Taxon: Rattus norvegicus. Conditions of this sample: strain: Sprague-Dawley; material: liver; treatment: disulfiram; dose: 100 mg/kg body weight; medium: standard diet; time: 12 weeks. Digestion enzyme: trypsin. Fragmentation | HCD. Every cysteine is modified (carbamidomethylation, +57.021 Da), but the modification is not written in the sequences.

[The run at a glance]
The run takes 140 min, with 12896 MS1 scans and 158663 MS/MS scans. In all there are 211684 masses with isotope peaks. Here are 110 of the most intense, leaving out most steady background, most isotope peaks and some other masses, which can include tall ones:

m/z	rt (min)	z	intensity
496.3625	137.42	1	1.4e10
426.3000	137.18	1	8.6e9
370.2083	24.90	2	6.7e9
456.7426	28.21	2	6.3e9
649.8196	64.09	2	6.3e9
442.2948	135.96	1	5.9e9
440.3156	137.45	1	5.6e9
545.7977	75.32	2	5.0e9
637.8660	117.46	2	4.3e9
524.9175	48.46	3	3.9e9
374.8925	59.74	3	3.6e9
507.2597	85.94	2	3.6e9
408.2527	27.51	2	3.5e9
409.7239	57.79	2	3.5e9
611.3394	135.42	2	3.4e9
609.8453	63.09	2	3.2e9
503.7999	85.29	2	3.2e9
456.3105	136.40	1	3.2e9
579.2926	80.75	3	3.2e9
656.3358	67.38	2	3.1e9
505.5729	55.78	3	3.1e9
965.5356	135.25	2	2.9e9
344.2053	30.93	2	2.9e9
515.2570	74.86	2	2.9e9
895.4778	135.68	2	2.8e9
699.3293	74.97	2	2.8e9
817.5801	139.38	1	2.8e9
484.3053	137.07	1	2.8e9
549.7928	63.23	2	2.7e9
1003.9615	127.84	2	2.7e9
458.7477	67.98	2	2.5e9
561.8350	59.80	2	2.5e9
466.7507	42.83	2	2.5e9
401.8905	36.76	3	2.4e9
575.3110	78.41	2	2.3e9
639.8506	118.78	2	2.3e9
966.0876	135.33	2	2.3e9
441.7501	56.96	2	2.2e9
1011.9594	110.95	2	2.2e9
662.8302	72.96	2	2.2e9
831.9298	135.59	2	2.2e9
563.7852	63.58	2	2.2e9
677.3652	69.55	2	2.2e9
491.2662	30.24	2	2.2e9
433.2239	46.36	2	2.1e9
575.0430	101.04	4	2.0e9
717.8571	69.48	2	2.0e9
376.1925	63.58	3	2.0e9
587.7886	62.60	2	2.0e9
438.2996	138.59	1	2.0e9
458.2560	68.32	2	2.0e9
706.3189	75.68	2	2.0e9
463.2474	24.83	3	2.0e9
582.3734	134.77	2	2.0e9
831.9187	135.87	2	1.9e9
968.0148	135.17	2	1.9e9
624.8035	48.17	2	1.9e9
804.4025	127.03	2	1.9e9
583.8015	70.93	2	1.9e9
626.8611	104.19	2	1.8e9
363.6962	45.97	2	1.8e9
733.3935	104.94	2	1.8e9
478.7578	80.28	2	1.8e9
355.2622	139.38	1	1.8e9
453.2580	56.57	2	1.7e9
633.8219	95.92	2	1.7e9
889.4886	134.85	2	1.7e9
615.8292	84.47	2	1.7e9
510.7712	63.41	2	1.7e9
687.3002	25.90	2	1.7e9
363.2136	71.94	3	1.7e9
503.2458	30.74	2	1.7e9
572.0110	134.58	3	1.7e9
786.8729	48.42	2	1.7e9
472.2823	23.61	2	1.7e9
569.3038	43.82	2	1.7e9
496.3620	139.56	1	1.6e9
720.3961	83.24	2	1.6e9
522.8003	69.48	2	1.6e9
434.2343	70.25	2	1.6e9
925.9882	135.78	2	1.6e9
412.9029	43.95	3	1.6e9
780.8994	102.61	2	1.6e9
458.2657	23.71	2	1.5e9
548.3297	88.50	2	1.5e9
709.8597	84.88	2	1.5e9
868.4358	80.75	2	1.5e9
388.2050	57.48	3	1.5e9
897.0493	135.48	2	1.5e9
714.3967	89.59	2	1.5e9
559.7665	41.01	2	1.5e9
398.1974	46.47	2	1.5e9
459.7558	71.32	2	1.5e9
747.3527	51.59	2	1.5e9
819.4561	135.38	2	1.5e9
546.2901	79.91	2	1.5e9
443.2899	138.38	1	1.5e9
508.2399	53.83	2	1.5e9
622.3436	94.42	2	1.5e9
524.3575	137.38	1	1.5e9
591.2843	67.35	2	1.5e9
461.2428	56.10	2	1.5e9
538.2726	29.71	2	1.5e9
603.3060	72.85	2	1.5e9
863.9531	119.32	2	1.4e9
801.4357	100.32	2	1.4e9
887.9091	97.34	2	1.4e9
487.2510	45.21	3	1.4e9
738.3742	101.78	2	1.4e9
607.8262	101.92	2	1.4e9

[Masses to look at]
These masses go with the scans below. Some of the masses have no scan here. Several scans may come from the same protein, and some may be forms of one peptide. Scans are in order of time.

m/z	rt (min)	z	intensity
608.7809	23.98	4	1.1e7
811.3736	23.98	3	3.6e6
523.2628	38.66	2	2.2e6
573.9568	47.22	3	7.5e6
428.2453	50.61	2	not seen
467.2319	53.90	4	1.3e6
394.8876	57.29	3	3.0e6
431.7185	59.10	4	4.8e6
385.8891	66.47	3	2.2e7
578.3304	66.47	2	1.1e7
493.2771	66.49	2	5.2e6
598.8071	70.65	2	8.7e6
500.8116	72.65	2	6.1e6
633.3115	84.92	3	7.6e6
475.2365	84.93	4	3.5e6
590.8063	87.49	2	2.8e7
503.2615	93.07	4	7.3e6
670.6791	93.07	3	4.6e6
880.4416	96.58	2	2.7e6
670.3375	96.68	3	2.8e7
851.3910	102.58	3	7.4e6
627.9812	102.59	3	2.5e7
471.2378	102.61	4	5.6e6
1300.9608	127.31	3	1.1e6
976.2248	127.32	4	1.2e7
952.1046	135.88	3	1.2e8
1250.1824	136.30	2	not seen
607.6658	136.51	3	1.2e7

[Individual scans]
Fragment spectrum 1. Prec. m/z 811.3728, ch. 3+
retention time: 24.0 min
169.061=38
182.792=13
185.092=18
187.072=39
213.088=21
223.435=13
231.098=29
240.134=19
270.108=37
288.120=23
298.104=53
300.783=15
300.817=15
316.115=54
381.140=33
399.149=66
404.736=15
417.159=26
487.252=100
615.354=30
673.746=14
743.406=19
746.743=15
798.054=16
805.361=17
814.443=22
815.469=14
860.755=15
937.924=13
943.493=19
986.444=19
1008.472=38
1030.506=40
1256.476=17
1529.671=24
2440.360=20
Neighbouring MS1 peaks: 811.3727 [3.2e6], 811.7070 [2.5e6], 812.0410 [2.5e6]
Suggested sequence: EGETPDEKESGDKSEAQKPNEK
ID confidence: 0.90
Competing matches: n/a
What each peak is: 487.252 y4 | 399.149 b4-18 | 316.115 b3 | 298.104 b3-18 | 1030.506 y9 | 187.072 b2 | 169.061 b2-18 | 1008.472 y18^2 | 615.354 y5 | 231.098 internal ET | 417.159 b4 | 288.120 a3 | 814.443 y7 | 213.088 internal PD | 743.406 y6 | 943.493 y8 | 185.092 internal PD-28 | 1256.476 b12-18 | 805.361 p-18^3

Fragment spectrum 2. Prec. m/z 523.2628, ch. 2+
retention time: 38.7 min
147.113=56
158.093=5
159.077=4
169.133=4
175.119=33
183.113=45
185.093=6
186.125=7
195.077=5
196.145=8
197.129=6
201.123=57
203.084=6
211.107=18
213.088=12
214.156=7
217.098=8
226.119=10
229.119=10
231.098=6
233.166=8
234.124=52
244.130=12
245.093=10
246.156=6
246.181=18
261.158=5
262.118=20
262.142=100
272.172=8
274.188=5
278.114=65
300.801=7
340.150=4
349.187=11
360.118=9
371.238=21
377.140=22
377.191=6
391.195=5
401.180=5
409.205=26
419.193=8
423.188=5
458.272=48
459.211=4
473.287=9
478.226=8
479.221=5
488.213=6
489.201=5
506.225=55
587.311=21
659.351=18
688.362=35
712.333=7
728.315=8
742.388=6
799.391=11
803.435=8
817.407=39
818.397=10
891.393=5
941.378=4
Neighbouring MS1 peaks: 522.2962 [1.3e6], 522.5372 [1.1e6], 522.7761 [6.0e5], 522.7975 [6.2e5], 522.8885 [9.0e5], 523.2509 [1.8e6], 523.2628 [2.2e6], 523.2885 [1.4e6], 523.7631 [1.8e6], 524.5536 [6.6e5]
Suggested sequence: EVETESPVR
ID confidence: 0.99
Competing matches: n/a
What each peak is: 201.123 a2 | 458.272 y4 | 817.407 y7 | 688.362 y6 | 175.119 y1 | 409.205 y7^2 | 371.238 y3 | 587.311 y5 | 211.107 b2-18 | 799.391 y7-18 | 229.119 b2 | 274.188 y2 | 158.093 y1-17 | 459.211 b4 | 340.150 b3-18

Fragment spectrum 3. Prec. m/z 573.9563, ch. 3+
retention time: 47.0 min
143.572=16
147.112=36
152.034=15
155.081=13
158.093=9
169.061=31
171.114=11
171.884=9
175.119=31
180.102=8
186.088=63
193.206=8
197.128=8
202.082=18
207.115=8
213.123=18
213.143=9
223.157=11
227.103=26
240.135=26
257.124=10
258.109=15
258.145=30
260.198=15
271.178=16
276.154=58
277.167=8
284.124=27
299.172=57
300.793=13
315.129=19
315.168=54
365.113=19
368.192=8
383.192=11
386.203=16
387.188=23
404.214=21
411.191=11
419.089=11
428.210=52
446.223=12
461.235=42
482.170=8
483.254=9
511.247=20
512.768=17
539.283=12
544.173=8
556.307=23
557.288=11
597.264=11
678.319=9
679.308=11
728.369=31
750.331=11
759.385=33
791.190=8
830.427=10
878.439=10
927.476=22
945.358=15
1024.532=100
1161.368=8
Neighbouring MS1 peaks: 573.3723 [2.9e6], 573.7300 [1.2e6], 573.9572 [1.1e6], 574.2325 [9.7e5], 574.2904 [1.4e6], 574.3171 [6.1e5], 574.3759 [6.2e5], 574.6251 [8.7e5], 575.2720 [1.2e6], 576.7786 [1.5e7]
Suggested sequence: GQAGPEGVPPAPEEEKK
ID confidence: 0.95
Competing matches: n/a
What each peak is: 1024.532 y9 | 186.088 b2 | 147.112 y1 | 759.385 y6 | 169.061 b2-17 | 258.145 y4-18^2 | 284.124 internal GPE | 387.188 internal EEK | 927.476 y8 | 512.768 y9^2 | 411.191 b5 | 597.264 b7 | 679.308 b8-17 | 383.192 internal PEGV | 257.124 b3 | 830.427 y7 | 158.093 a2 | 678.319 b8-18

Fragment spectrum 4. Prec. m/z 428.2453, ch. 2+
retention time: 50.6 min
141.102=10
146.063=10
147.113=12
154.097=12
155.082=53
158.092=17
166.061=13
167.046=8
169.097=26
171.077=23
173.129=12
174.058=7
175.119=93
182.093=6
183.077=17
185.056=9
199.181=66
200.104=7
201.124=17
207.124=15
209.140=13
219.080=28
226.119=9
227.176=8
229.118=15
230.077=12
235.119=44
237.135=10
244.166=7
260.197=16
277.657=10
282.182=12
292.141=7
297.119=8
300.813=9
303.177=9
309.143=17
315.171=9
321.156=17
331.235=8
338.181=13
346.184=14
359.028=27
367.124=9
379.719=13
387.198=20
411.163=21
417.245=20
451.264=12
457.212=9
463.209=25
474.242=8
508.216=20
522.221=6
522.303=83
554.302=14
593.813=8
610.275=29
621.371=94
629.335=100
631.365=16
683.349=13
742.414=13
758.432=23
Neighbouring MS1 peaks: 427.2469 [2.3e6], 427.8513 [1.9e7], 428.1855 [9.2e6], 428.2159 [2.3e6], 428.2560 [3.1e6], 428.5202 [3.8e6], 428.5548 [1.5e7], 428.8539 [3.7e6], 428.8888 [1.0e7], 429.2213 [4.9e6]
Suggested sequence: PHVALYR
ID confidence: 0.99
Competing matches: n/a
What each peak is: 621.371 y5 | 175.119 y1 | 522.303 y4 | 235.119 b2 | 758.432 y6 | 158.092 y1-17 | 321.156 y2-17 | 207.124 a2 | 338.181 y2 | 379.719 y6^2 | 451.264 y3

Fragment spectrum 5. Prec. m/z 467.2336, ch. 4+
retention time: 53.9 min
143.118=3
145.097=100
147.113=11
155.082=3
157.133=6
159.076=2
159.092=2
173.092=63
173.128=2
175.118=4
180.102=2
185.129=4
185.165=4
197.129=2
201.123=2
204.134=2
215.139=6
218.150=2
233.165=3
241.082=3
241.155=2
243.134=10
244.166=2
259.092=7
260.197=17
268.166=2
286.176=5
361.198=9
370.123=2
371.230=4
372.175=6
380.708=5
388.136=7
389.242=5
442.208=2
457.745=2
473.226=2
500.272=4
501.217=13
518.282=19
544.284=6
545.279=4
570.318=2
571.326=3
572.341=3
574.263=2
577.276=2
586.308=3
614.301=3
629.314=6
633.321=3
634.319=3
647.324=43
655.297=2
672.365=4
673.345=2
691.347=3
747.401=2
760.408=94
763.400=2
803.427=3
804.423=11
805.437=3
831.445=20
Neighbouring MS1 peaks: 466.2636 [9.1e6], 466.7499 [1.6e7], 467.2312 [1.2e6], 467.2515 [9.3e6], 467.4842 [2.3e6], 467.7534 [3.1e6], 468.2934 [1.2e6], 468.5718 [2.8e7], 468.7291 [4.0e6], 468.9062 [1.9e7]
Suggested sequence: no peptide assigned

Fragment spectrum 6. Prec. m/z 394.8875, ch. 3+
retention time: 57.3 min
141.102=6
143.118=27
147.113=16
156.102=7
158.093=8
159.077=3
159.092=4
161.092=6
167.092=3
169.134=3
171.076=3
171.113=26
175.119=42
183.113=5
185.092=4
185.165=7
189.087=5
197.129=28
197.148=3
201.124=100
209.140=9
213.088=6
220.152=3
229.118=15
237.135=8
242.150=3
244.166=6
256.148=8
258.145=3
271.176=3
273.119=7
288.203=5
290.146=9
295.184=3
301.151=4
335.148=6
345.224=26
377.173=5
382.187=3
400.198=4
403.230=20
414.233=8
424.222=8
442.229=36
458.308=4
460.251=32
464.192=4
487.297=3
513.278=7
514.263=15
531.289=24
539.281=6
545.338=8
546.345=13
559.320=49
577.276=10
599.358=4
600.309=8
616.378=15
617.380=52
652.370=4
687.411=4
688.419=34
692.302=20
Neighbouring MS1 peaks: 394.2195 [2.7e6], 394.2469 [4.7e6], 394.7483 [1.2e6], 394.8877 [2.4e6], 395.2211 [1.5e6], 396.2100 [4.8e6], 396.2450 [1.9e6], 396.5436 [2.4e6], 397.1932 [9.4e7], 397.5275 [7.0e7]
Suggested sequence: no confident match
Part of the spectrum fits: VAASLGIR (2+, m/z 393.75): 171.113 b2 | 175.119 y1 | 242.150 b3 | 288.203 y2 | 345.224 y3 | 458.308 y4 | 545.338 y5 | 616.378 y6 | 687.411 y7

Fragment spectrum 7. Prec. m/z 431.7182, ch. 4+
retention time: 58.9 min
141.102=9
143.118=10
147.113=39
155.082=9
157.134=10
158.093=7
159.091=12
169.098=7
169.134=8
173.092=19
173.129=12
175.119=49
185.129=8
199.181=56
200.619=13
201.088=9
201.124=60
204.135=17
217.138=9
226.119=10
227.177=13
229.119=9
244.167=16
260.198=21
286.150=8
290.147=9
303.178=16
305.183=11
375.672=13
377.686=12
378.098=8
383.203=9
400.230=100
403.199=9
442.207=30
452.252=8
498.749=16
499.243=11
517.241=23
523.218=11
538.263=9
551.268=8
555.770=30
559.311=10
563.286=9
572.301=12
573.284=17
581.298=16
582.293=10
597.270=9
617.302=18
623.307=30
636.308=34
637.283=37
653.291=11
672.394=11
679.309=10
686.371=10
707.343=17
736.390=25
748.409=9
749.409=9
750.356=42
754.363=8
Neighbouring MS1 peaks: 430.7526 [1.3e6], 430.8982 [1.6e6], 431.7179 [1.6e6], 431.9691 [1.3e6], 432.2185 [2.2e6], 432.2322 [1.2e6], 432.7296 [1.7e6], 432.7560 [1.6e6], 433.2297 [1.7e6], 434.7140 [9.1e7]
Suggested sequence: SRFPEHELNVDPQR
ID confidence: 0.99
Competing matches: n/a
What each peak is: 400.230 y3 | 175.119 y1 | 555.770 b9^2 | 442.207 b7^2 | 617.302 b5 | 303.178 y2 | 498.749 b8^2 | 200.619 y3^2 | 377.686 b6^2 | 383.203 y3-17 | 754.363 b6 | 286.150 y2-17 | 158.093 y1-17

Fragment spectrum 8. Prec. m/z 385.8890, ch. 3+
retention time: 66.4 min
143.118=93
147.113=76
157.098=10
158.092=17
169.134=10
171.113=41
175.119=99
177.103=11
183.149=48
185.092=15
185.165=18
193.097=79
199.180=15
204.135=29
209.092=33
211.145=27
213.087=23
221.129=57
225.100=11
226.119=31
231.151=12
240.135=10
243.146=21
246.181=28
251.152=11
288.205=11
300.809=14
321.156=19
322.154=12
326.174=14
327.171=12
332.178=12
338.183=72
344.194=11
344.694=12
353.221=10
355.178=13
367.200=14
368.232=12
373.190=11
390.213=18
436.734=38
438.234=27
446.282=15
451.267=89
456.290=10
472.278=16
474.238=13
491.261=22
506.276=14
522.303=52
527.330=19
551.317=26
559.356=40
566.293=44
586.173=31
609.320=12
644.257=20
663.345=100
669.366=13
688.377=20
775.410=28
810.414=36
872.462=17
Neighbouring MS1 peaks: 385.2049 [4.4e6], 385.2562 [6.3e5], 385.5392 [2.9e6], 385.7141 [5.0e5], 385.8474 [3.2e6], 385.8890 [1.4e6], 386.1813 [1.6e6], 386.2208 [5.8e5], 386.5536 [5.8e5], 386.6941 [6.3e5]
Suggested sequence: AVIPSHLAYGK
ID confidence: 0.99
Competing matches: n/a
What each peak is: 143.118 a2 | 147.113 y1 | 171.113 b2 | 436.734 y8^2 | 204.135 y2 | 775.410 y7 | 438.234 y4 | 551.317 y5 | 688.377 y6 | 872.462 y8 | 367.200 y3 | 506.276 internal PSHLA | 344.694 y6^2
Further peaks fit a co-eluting peptide: TNKFPDLYR (3+, m/z 385.20): 175.119 y1 | 338.183 y2 | 344.194 b3 | 451.267 y3 | 491.261 b4 | 566.293 y4 | 663.345 y5 | 810.414 y6

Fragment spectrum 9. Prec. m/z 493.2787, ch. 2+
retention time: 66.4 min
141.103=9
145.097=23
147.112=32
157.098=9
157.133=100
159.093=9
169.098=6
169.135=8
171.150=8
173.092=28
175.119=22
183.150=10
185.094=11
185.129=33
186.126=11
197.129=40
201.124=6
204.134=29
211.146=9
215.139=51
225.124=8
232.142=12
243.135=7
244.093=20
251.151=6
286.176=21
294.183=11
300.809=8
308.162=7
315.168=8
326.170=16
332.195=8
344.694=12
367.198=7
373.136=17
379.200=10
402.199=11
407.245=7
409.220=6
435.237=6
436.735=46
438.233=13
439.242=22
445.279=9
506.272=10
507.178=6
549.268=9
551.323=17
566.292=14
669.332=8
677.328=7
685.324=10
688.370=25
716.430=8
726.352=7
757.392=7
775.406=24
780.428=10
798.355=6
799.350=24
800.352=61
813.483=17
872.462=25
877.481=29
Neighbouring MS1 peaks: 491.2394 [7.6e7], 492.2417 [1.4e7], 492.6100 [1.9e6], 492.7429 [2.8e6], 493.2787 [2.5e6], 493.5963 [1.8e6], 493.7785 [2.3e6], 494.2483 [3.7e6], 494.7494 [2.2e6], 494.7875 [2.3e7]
Compared with scan 8, this peptide measures about 170.10 Da lighter. The two peak together, so the shorter may have broken off the longer in the ion source. The peaks in common include that scan's y3, y4, y5, y6, y6^2, y7, y8 and y8^2.
Suggested sequence: IPSHLAYGK
ID confidence: 0.99
Competing matches: n/a
What each peak is: 436.735 y8^2 | 147.112 y1 | 204.134 y2 | 872.462 y8 | 688.370 y6 | 775.406 y7 | 551.323 y5 | 438.233 y4 | 344.694 y6^2 | 506.272 internal PSHLA | 183.150 a2 | 379.200 y7-18^2 | 211.146 b2 | 669.332 internal PSHLAY | 367.198 y3 | 757.392 y7-18 | 435.237 b4 | 409.220 internal SHLA

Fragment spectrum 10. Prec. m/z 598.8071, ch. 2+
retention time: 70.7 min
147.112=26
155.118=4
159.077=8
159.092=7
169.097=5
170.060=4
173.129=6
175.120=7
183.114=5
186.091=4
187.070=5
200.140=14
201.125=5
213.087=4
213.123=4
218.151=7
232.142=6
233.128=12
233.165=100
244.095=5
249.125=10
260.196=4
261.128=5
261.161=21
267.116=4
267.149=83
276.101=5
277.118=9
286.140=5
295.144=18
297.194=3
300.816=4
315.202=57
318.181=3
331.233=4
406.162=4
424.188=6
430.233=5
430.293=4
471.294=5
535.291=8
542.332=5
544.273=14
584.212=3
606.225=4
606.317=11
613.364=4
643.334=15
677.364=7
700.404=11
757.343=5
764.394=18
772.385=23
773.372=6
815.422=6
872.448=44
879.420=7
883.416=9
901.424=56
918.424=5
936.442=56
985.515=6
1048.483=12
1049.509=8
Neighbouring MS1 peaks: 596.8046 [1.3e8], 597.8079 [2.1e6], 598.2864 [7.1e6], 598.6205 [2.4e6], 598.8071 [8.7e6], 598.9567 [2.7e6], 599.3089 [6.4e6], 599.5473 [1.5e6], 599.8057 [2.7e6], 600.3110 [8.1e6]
Suggested sequence: FLGDSAAGM(ox)AIK
ID confidence: 0.90
Competing matches: n/a
What each peak is: 233.165 a2 | 936.442 y10 | 872.448 y10-64 | 147.112 y1 | 261.161 b2 | 764.394 y8 | 535.291 y5 | 879.420 y9 | 677.364 y7 | 815.422 y9-64 | 471.294 y5-64 | 918.424 y10-18 | 542.332 y6-64 | 286.140 internal LGD | 276.101 internal AGM(ox) | 331.233 y3 | 613.364 y7-64 | 260.196 y2 | 318.181 b3

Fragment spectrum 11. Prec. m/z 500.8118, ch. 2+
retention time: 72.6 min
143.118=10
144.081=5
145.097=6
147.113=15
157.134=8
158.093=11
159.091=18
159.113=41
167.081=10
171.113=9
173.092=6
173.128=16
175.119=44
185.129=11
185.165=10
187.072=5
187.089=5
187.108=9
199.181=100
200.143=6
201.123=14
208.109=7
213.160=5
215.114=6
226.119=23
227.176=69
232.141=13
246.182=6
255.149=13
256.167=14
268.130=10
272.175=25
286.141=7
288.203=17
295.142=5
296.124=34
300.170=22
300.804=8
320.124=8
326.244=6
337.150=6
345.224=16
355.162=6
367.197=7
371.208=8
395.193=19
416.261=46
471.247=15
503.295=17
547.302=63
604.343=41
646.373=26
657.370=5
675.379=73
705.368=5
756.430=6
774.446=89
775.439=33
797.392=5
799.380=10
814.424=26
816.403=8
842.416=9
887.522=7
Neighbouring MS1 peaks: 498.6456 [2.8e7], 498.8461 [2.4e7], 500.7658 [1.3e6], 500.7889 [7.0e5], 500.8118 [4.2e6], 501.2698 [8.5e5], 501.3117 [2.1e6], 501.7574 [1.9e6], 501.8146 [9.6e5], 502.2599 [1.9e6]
Suggested sequence: LLVATSVAAR
ID confidence: 0.99
Competing matches: n/a
What each peak is: 199.181 a2 | 774.446 y8 | 675.379 y7 | 227.176 b2 | 416.261 y4 | 175.119 y1 | 604.343 y6 | 159.113 internal SV-28 | 300.170 y3-17 | 503.295 y5 | 158.093 y1-17 | 185.165 internal LV-28 | 143.118 internal VA-28 | 187.108 internal SV | 171.113 internal VA | 145.097 internal AT-28 | 756.430 y8-18 | 326.244 b3 | 173.092 internal AT | 657.370 y7-18 | 213.160 internal LV

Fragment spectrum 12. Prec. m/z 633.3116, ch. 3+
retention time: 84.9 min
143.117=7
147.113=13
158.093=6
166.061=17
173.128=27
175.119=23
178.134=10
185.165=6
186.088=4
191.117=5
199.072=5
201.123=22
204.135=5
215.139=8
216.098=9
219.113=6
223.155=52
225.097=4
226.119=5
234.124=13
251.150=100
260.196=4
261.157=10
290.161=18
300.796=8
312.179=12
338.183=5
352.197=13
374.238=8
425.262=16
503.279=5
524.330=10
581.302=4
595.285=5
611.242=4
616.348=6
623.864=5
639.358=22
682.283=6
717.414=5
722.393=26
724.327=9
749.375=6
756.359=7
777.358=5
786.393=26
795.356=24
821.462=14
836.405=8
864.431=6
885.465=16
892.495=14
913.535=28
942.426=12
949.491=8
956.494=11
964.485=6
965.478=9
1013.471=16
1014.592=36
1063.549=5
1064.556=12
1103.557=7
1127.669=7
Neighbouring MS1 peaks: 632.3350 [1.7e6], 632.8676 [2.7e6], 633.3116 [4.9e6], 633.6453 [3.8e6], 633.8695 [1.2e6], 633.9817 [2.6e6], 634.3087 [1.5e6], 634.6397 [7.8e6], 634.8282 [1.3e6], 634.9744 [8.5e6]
Suggested sequence: IHSQEEAFAVM(ox)DVLHR
ID confidence: 0.99
Competing matches: n/a
What each peak is: 251.150 b2 | 223.155 a2 | 722.393 y6-64 | 786.393 y6 | 795.356 b7 | 175.119 y1 | 639.358 y5 | 885.465 y7 | 425.262 y3 | 1013.471 b9 | 821.462 y7-64 | 892.495 y8-64 | 942.426 b8 | 312.179 y2 | 956.494 y8 | 524.330 y4 | 216.098 internal SQ | 724.327 b6 | 1103.557 y9 | 158.093 y1-17 | 219.113 internal AF | 338.183 b3 | 777.358 b7-18 | 595.285 b5 | 191.117 internal AF-28 | 225.097 internal HS
Further peaks fit a co-eluting peptide: HLTPVTLELGGK (2+, m/z 632.87): 147.113 y1 | 204.135 y2 | 261.157 y3 | 352.197 b3 | 374.238 y4 | 503.279 y5 | 717.414 y7 | 913.535 y9 | 1127.669 y11

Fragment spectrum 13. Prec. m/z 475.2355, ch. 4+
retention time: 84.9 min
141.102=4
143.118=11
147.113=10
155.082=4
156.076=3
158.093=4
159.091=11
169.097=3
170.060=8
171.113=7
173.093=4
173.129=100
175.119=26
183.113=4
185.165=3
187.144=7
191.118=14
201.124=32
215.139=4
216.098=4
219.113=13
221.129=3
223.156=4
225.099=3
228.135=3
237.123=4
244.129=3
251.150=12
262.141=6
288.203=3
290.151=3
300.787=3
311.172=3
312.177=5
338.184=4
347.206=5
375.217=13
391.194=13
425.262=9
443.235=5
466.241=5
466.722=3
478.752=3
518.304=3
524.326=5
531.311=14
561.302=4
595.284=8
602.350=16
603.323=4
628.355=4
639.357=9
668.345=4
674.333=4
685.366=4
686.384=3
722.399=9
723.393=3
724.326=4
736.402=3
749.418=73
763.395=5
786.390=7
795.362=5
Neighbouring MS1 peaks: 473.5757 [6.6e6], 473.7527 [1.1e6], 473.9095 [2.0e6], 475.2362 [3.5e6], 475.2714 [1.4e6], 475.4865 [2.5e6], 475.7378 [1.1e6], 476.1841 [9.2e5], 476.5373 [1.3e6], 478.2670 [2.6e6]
The same neutral mass as scan 12, in a different charge state and at about the same time. Recurring here: scan 12's b6, b7, y1, y2, y3, y4, y5 and y6.
Suggested sequence: IHSQEEAFAVM(ox)DVLHR
ID confidence: 0.99
Competing matches: n/a
What each peak is: 175.119 y1 | 251.150 b2 | 722.399 y6-64 | 639.357 y5 | 425.262 y3 | 595.284 b5 | 786.390 y6 | 312.177 y2 | 466.241 b4 | 443.235 y7^2 | 524.326 y4 | 795.362 b7 | 223.156 a2 | 724.326 b6 | 158.093 y1-17 | 338.184 b3 | 478.752 y8^2 | 290.151 internal AFA

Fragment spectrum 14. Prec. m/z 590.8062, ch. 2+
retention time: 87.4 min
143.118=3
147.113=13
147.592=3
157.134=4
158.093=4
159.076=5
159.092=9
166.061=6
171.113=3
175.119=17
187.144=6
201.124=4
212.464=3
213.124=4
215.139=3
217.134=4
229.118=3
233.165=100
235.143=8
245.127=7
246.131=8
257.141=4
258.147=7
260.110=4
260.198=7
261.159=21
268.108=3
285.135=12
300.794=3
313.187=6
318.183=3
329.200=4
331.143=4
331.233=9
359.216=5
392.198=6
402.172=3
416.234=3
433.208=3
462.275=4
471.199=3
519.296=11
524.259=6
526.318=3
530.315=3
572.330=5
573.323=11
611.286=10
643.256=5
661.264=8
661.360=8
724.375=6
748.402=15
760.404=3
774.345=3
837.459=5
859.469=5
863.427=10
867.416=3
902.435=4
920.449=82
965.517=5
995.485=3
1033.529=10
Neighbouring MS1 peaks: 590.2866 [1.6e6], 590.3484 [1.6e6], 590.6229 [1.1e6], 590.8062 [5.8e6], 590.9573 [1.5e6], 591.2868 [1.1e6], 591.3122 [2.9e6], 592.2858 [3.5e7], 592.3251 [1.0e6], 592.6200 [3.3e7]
Against scan 10, the neutral mass is about 16.00 Da lighter. Recurring here: scan 10's b2, b3, y1, y2 and y3. Shifted by that mass: that scan's y5 to 519.296, y8 to 748.402, y9 to 863.427, y10 to 920.449.
Suggested sequence: FLGDSAAGMAIK
ID confidence: 0.99
Competing matches: n/a
What each peak is: 233.165 a2 | 920.449 y10 | 261.159 b2 | 748.402 y8 | 147.113 y1 | 519.296 y5 | 1033.529 y11 | 863.427 y9 | 331.233 y3 | 260.198 y2 | 159.076 internal SA | 331.143 internal AAGM | 462.275 y4 | 902.435 y10-18 | 171.113 internal LG | 433.208 b4 | 143.118 internal LG-28 | 318.183 b3

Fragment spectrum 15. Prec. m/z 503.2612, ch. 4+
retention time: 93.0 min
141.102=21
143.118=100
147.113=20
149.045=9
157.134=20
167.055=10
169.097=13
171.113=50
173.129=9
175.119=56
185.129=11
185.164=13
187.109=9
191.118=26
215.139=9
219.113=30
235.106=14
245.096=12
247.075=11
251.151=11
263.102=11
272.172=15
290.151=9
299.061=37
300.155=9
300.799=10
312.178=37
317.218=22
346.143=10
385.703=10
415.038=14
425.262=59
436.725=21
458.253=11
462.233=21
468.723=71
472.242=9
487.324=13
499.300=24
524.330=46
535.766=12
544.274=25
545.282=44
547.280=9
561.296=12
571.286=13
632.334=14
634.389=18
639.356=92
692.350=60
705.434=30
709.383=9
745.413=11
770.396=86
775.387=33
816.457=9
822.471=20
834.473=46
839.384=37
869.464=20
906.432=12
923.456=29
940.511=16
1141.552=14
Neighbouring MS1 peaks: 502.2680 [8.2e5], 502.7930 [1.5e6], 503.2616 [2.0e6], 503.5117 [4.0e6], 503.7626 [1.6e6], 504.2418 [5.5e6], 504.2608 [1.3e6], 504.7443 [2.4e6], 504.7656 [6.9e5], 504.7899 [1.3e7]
Compared with scan 12, the neutral mass is about 112.10 Da heavier. Shared peaks include scan 12's y1, y2, y3, y4 and y5.
Suggested sequence: KIHSQEEAFAVMDVLHR
ID confidence: 0.99
Competing matches: n/a
What each peak is: 639.356 y5 | 770.396 y6 | 425.262 y3 | 175.119 y1 | 524.330 y4 | 312.178 y2 | 923.456 b8 | 462.233 b8^2 | 869.464 y7 | 940.511 y8 | 1141.552 b10 | 571.286 b10^2 | 906.432 b8-17 | 535.766 b9^2 | 346.143 internal VMD | 385.703 y6^2 | 290.151 internal AFA
Further peaks fit a co-eluting peptide: APM(ox)FSWPR (2+, m/z 504.24): 169.097 b2 | 272.172 y2 | 458.253 y3 | 545.282 y4 | 692.350 y5 | 839.384 y6

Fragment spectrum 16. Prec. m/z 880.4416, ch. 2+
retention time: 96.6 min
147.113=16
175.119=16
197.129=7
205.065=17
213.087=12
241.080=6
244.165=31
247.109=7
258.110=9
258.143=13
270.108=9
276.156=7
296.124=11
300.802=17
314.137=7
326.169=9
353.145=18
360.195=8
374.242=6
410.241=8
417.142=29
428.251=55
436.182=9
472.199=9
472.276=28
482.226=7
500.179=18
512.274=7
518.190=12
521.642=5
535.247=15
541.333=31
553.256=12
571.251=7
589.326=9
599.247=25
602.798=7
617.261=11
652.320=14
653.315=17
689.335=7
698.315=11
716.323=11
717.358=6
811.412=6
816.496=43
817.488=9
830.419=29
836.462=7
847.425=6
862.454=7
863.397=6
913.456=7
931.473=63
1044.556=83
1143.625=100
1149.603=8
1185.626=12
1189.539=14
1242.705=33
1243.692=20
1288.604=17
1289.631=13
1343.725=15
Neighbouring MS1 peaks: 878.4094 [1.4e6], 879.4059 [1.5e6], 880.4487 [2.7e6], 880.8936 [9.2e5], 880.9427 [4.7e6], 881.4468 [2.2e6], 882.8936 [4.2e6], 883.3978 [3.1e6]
Suggested sequence: M(ox)GPDTVVITSSDLPSPK
ID confidence: 0.99
Competing matches: n/a
What each peak is: 1143.625 y11 | 1044.556 y10 | 931.473 y9 | 428.251 y4 | 1242.705 y12 | 541.333 y5 | 244.165 y2 | 830.419 y8 | 417.142 b4 | 599.247 b6-18 | 500.179 b5-18 | 353.145 b4-64 | 205.065 b2 | 147.113 y1 | 1343.725 y13 | 518.190 b5 | 213.087 internal PD | 296.124 internal PDT-18 | 617.261 b6 | 698.315 b7-18 | 716.323 b7 | 326.169 internal DLP | 270.108 internal GPD | 410.241 y4-18 | 314.137 internal PDT | 512.274 internal PDTVV | 913.456 y9-18 | 811.412 b8-18

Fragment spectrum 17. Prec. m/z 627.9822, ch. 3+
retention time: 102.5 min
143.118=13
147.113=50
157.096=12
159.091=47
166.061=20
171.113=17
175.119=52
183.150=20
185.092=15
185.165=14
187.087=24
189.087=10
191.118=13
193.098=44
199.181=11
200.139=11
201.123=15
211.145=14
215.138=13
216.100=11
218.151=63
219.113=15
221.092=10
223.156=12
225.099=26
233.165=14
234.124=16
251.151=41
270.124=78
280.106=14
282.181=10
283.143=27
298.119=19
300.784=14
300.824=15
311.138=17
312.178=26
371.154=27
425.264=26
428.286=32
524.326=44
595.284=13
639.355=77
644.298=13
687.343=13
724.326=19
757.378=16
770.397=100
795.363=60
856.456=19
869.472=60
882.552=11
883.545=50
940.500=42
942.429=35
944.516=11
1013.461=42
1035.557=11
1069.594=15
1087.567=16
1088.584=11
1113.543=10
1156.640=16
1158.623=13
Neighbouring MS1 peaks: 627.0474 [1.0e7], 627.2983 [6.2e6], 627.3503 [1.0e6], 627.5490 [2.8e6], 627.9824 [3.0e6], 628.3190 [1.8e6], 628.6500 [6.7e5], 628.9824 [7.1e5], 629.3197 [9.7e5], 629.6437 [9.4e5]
Compared with scan 13, this peptide measures about 15.99 Da lighter. Recurring here: that scan's b5, b6, b7, y1, y2, y3, y4 and y5. Shifted by that mass: that scan's y6 to 770.397.
Suggested sequence: IHSQEEAFAVMDVLHR
ID confidence: 0.99
Competing matches: n/a
What each peak is: 770.397 y6 | 639.355 y5 | 869.472 y7 | 795.363 b7 | 175.119 y1 | 524.326 y4 | 1013.461 b9 | 940.500 y8 | 251.151 b2 | 942.429 b8 | 312.178 y2 | 425.264 y3 | 225.099 internal HS | 724.326 b6 | 171.113 internal AV | 1087.567 y9 | 219.113 internal AF | 143.118 internal AV-28 | 1158.623 y10 | 595.284 b5 | 191.118 internal AF-28 | 223.156 a2 | 216.100 internal SQ

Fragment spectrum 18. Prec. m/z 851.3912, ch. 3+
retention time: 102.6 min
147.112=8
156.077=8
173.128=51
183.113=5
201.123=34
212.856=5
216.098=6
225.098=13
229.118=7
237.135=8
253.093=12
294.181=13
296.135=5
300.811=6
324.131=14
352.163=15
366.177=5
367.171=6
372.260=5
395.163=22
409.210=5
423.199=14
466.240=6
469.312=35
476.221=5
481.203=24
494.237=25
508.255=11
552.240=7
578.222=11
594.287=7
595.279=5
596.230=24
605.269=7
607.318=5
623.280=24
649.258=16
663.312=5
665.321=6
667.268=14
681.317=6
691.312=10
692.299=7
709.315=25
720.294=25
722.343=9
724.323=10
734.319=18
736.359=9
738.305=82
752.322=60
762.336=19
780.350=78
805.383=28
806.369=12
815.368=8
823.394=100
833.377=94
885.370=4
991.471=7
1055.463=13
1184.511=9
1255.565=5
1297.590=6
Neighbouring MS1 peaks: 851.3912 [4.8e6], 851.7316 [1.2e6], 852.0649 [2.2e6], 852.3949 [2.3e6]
Suggested sequence: TVLSANADHM(ox)AQIEGLM(ox)DDVDFK
ID confidence: 0.40
Competing matches: another sequence or form (0.60)
What each peak is: 173.128 a2 | 201.123 b2 | 1055.463 y9 | 294.181 y2 | 1184.511 y10 | 147.112 y1 | 991.471 y9-64 | 1297.590 y11 | 409.210 y3 | 183.113 b2-18 | 1255.565 b12 | 885.370 y7

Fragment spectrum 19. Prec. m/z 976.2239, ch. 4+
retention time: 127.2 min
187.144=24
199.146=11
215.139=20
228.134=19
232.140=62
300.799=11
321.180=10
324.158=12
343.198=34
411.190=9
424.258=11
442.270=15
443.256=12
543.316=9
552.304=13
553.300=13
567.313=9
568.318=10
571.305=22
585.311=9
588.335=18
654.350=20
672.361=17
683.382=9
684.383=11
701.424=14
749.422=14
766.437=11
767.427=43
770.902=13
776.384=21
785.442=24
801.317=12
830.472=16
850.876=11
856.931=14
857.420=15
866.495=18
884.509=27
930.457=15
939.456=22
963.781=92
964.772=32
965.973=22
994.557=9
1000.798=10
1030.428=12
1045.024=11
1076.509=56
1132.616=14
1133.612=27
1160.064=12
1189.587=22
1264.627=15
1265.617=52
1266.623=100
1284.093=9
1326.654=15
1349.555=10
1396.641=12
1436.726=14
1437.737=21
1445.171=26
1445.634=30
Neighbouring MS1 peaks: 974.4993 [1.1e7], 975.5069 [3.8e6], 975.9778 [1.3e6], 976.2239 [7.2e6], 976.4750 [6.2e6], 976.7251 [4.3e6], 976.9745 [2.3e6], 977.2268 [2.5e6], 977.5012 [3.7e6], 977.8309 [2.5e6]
Suggested sequence: TLQVETLVQPPESCTESAAFGDTLHIHYTGSLADGR selected as M+1
ID confidence: 0.99
Competing matches: n/a
What each peak is: 963.781 y27^3 | 232.140 y2 | 1076.509 y10 | 767.427 b7-18 | 343.198 b3 | 884.509 b8 | 1445.171 y27^2 | 785.442 b7 | 187.144 a2 | 939.456 y9 | 571.305 b5 | 1189.587 y11 | 965.973 y18^2 | 776.384 y8 | 215.139 b2 | 654.350 b6-18 | 228.134 internal QV | 866.495 b8-18 | 672.361 b6 | 442.270 b4 | 930.457 y17^2 | 1326.654 y12 | 856.931 y16^2 | 770.902 y14^2 | 553.300 b5-18 | 1396.641 y26^2 | 1160.064 y22^2 | 324.158 internal PPE | 424.258 b4-18 | 1045.024 y20^2 | 543.316 a5 | 994.557 b9-18 | 411.190 internal PPES

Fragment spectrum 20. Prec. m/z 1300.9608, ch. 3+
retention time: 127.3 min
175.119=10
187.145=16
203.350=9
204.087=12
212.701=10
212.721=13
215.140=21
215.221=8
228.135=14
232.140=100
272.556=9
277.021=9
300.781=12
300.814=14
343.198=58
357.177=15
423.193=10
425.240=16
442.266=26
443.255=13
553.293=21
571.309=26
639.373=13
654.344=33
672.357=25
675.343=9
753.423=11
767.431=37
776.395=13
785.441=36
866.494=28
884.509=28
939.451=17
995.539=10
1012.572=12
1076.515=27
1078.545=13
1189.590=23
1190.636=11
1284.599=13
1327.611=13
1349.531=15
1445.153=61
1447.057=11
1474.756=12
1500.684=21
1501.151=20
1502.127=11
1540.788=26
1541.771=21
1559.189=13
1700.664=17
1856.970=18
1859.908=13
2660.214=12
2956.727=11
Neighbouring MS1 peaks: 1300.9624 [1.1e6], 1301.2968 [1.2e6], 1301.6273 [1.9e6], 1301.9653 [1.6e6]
Suggested sequence: TLQVETLVQPPESCTESAAFGDTLHIHYTGSLADGR
ID confidence: 0.90
Competing matches: n/a
What each peak is: 232.140 y2 | 1445.153 y27^2 | 343.198 b3 | 767.431 b7-18 | 785.441 b7 | 654.344 b6-18 | 866.494 b8-18 | 884.509 b8 | 1076.515 y10 | 571.309 b5 | 1540.788 y14 | 442.266 b4 | 672.357 b6 | 1189.590 y11 | 553.293 b5-18 | 1500.684 y28-17^2 | 215.140 b2 | 939.451 y9 | 425.240 b4-17 | 187.145 a2 | 357.177 internal QVE | 228.135 internal QV | 776.395 y8 | 1859.908 y17 | 1012.572 b9 | 175.119 y1 | 995.539 b9-17 | 675.343 y7

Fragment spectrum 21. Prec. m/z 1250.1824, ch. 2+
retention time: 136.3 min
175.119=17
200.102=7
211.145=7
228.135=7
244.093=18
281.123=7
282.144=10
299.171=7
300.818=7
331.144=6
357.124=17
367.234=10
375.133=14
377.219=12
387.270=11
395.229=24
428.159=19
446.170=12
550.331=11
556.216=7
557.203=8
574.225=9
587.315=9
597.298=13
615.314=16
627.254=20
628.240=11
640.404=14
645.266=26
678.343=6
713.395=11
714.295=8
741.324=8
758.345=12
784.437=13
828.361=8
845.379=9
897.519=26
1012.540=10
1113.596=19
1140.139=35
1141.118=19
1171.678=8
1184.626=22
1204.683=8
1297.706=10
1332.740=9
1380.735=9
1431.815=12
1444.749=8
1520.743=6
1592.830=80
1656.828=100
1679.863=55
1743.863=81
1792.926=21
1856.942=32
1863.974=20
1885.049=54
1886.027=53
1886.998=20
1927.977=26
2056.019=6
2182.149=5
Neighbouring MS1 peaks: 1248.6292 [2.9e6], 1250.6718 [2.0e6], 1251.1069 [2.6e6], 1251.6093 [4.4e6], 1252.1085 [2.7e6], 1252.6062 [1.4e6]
Suggested sequence: GYPPSIPADAVVQYDVELIALIR
ID confidence: 0.90
Competing matches: n/a
What each peak is: 1885.049 y17 | 1140.139 y21^2 | 175.119 y1 | 615.314 b6 | 597.298 b6-18 | 1431.815 y12 | 1332.740 y11 | 587.315 a6 | 1204.683 y10

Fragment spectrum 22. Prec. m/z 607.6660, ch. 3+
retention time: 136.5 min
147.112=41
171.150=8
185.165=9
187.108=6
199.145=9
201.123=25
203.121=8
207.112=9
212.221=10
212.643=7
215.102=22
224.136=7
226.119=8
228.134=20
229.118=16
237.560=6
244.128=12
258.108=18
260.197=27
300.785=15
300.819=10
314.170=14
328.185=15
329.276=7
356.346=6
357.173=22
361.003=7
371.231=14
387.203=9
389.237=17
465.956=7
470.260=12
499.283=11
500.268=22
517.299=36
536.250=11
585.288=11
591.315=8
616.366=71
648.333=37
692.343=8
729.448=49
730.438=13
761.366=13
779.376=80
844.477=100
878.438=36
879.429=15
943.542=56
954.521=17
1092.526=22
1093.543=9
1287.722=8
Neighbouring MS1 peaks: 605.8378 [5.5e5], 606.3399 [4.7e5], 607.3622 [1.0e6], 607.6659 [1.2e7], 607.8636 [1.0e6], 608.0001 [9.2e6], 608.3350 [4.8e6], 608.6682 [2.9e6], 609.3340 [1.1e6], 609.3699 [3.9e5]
Suggested sequence: DKSFLGMVVDIVQELK
ID confidence: 0.99
Competing matches: n/a
What each peak is: 844.477 y7 | 779.376 b7 | 616.366 y5 | 943.542 y8 | 729.448 y6 | 147.112 y1 | 648.333 b6 | 517.299 y4 | 878.438 b8 | 260.197 y2 | 201.123 internal DI-28 | 500.268 y4-17 | 357.173 internal VQE | 1092.526 b10 | 215.102 internal VD | 228.134 internal VQ | 258.108 internal QE | 389.237 y3 | 229.118 internal DI | 328.185 internal VDI | 371.231 y3-18 | 314.170 internal VVD | 761.366 b7-18 | 244.128 b2 | 470.260 internal IVQE | 499.283 y4-18 | 387.203 internal GMVV | 199.145 internal VV | 171.150 internal VV-28 | 226.119 b2-18 | 591.315 b5 | 187.108 internal VD-28

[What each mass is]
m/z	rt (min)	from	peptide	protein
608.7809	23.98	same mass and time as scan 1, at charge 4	EGETPDEKESGDKSEAQKPNEK	Hyou1
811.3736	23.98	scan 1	EGETPDEKESGDKSEAQKPNEK	Hyou1
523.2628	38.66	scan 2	EVETESPVR	Fkbp11
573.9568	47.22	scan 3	GQAGPEGVPPAPEEEKK	Hyou1
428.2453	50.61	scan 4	PHVALYR	Hyou1
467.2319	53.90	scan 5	no label	-
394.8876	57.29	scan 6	no label	-
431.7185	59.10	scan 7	SRFPEHELNVDPQR	Hyou1
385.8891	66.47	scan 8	AVIPSHLAYGK	Fkbp11
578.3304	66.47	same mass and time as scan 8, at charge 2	AVIPSHLAYGK	Fkbp11
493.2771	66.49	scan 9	IPSHLAYGK	Fkbp11
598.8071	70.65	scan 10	FLGDSAAGM(ox)AIK	Hyou1
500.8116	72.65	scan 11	LLVATSVAAR	Ddx46
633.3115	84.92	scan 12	IHSQEEAFAVM(ox)DVLHR	Pdxk
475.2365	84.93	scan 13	IHSQEEAFAVM(ox)DVLHR	Pdxk
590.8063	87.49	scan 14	FLGDSAAGMAIK	Hyou1
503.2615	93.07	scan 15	KIHSQEEAFAVMDVLHR	Pdxk
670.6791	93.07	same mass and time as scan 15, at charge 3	KIHSQEEAFAVMDVLHR	Pdxk
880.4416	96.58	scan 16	M(ox)GPDTVVITSSDLPSPK	Pdxk
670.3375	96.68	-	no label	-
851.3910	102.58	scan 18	TVLSANADHM(ox)AQIEGLM(ox)DDVDFK (only a guess)	Hyou1, if the peptide is right
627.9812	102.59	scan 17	IHSQEEAFAVMDVLHR	Pdxk
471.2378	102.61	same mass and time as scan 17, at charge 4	IHSQEEAFAVMDVLHR	Pdxk
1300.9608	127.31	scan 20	TLQVETLVQPPESCTESAAFGDTLHIHYTGSLADGR	Fkbp11
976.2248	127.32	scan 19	TLQVETLVQPPESCTESAAFGDTLHIHYTGSLADGR selected as M+1	Fkbp11
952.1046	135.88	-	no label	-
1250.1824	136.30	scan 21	GYPPSIPADAVVQYDVELIALIR	Fkbp11
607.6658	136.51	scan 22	DKSFLGMVVDIVQELK	Pdxk

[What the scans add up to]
- Scans 1, 3, 4, 7, 10 and 14: 5 peptides of Hypoxia up-regulated protein 1 (Hyou1, Q63617). These scans cover residues 80-91, 111-131 and 648-686 of its 999 residues. Scan 18 may belong here too.
- Scans 2, 8, 9, 19, 20 and 21: 5 peptides of peptidylprolyl isomerase (Fkbp11, A6KCA2). These scans cover residues 28-72, 111-121 and 123-145 of its 201 residues.
- Scans 12, 13, 15, 16, 17 and 22: 4 peptides of Pyridoxal kinase (Pdxk, O35331). These scans cover residues 87-102 and 161-194 of its 312 residues.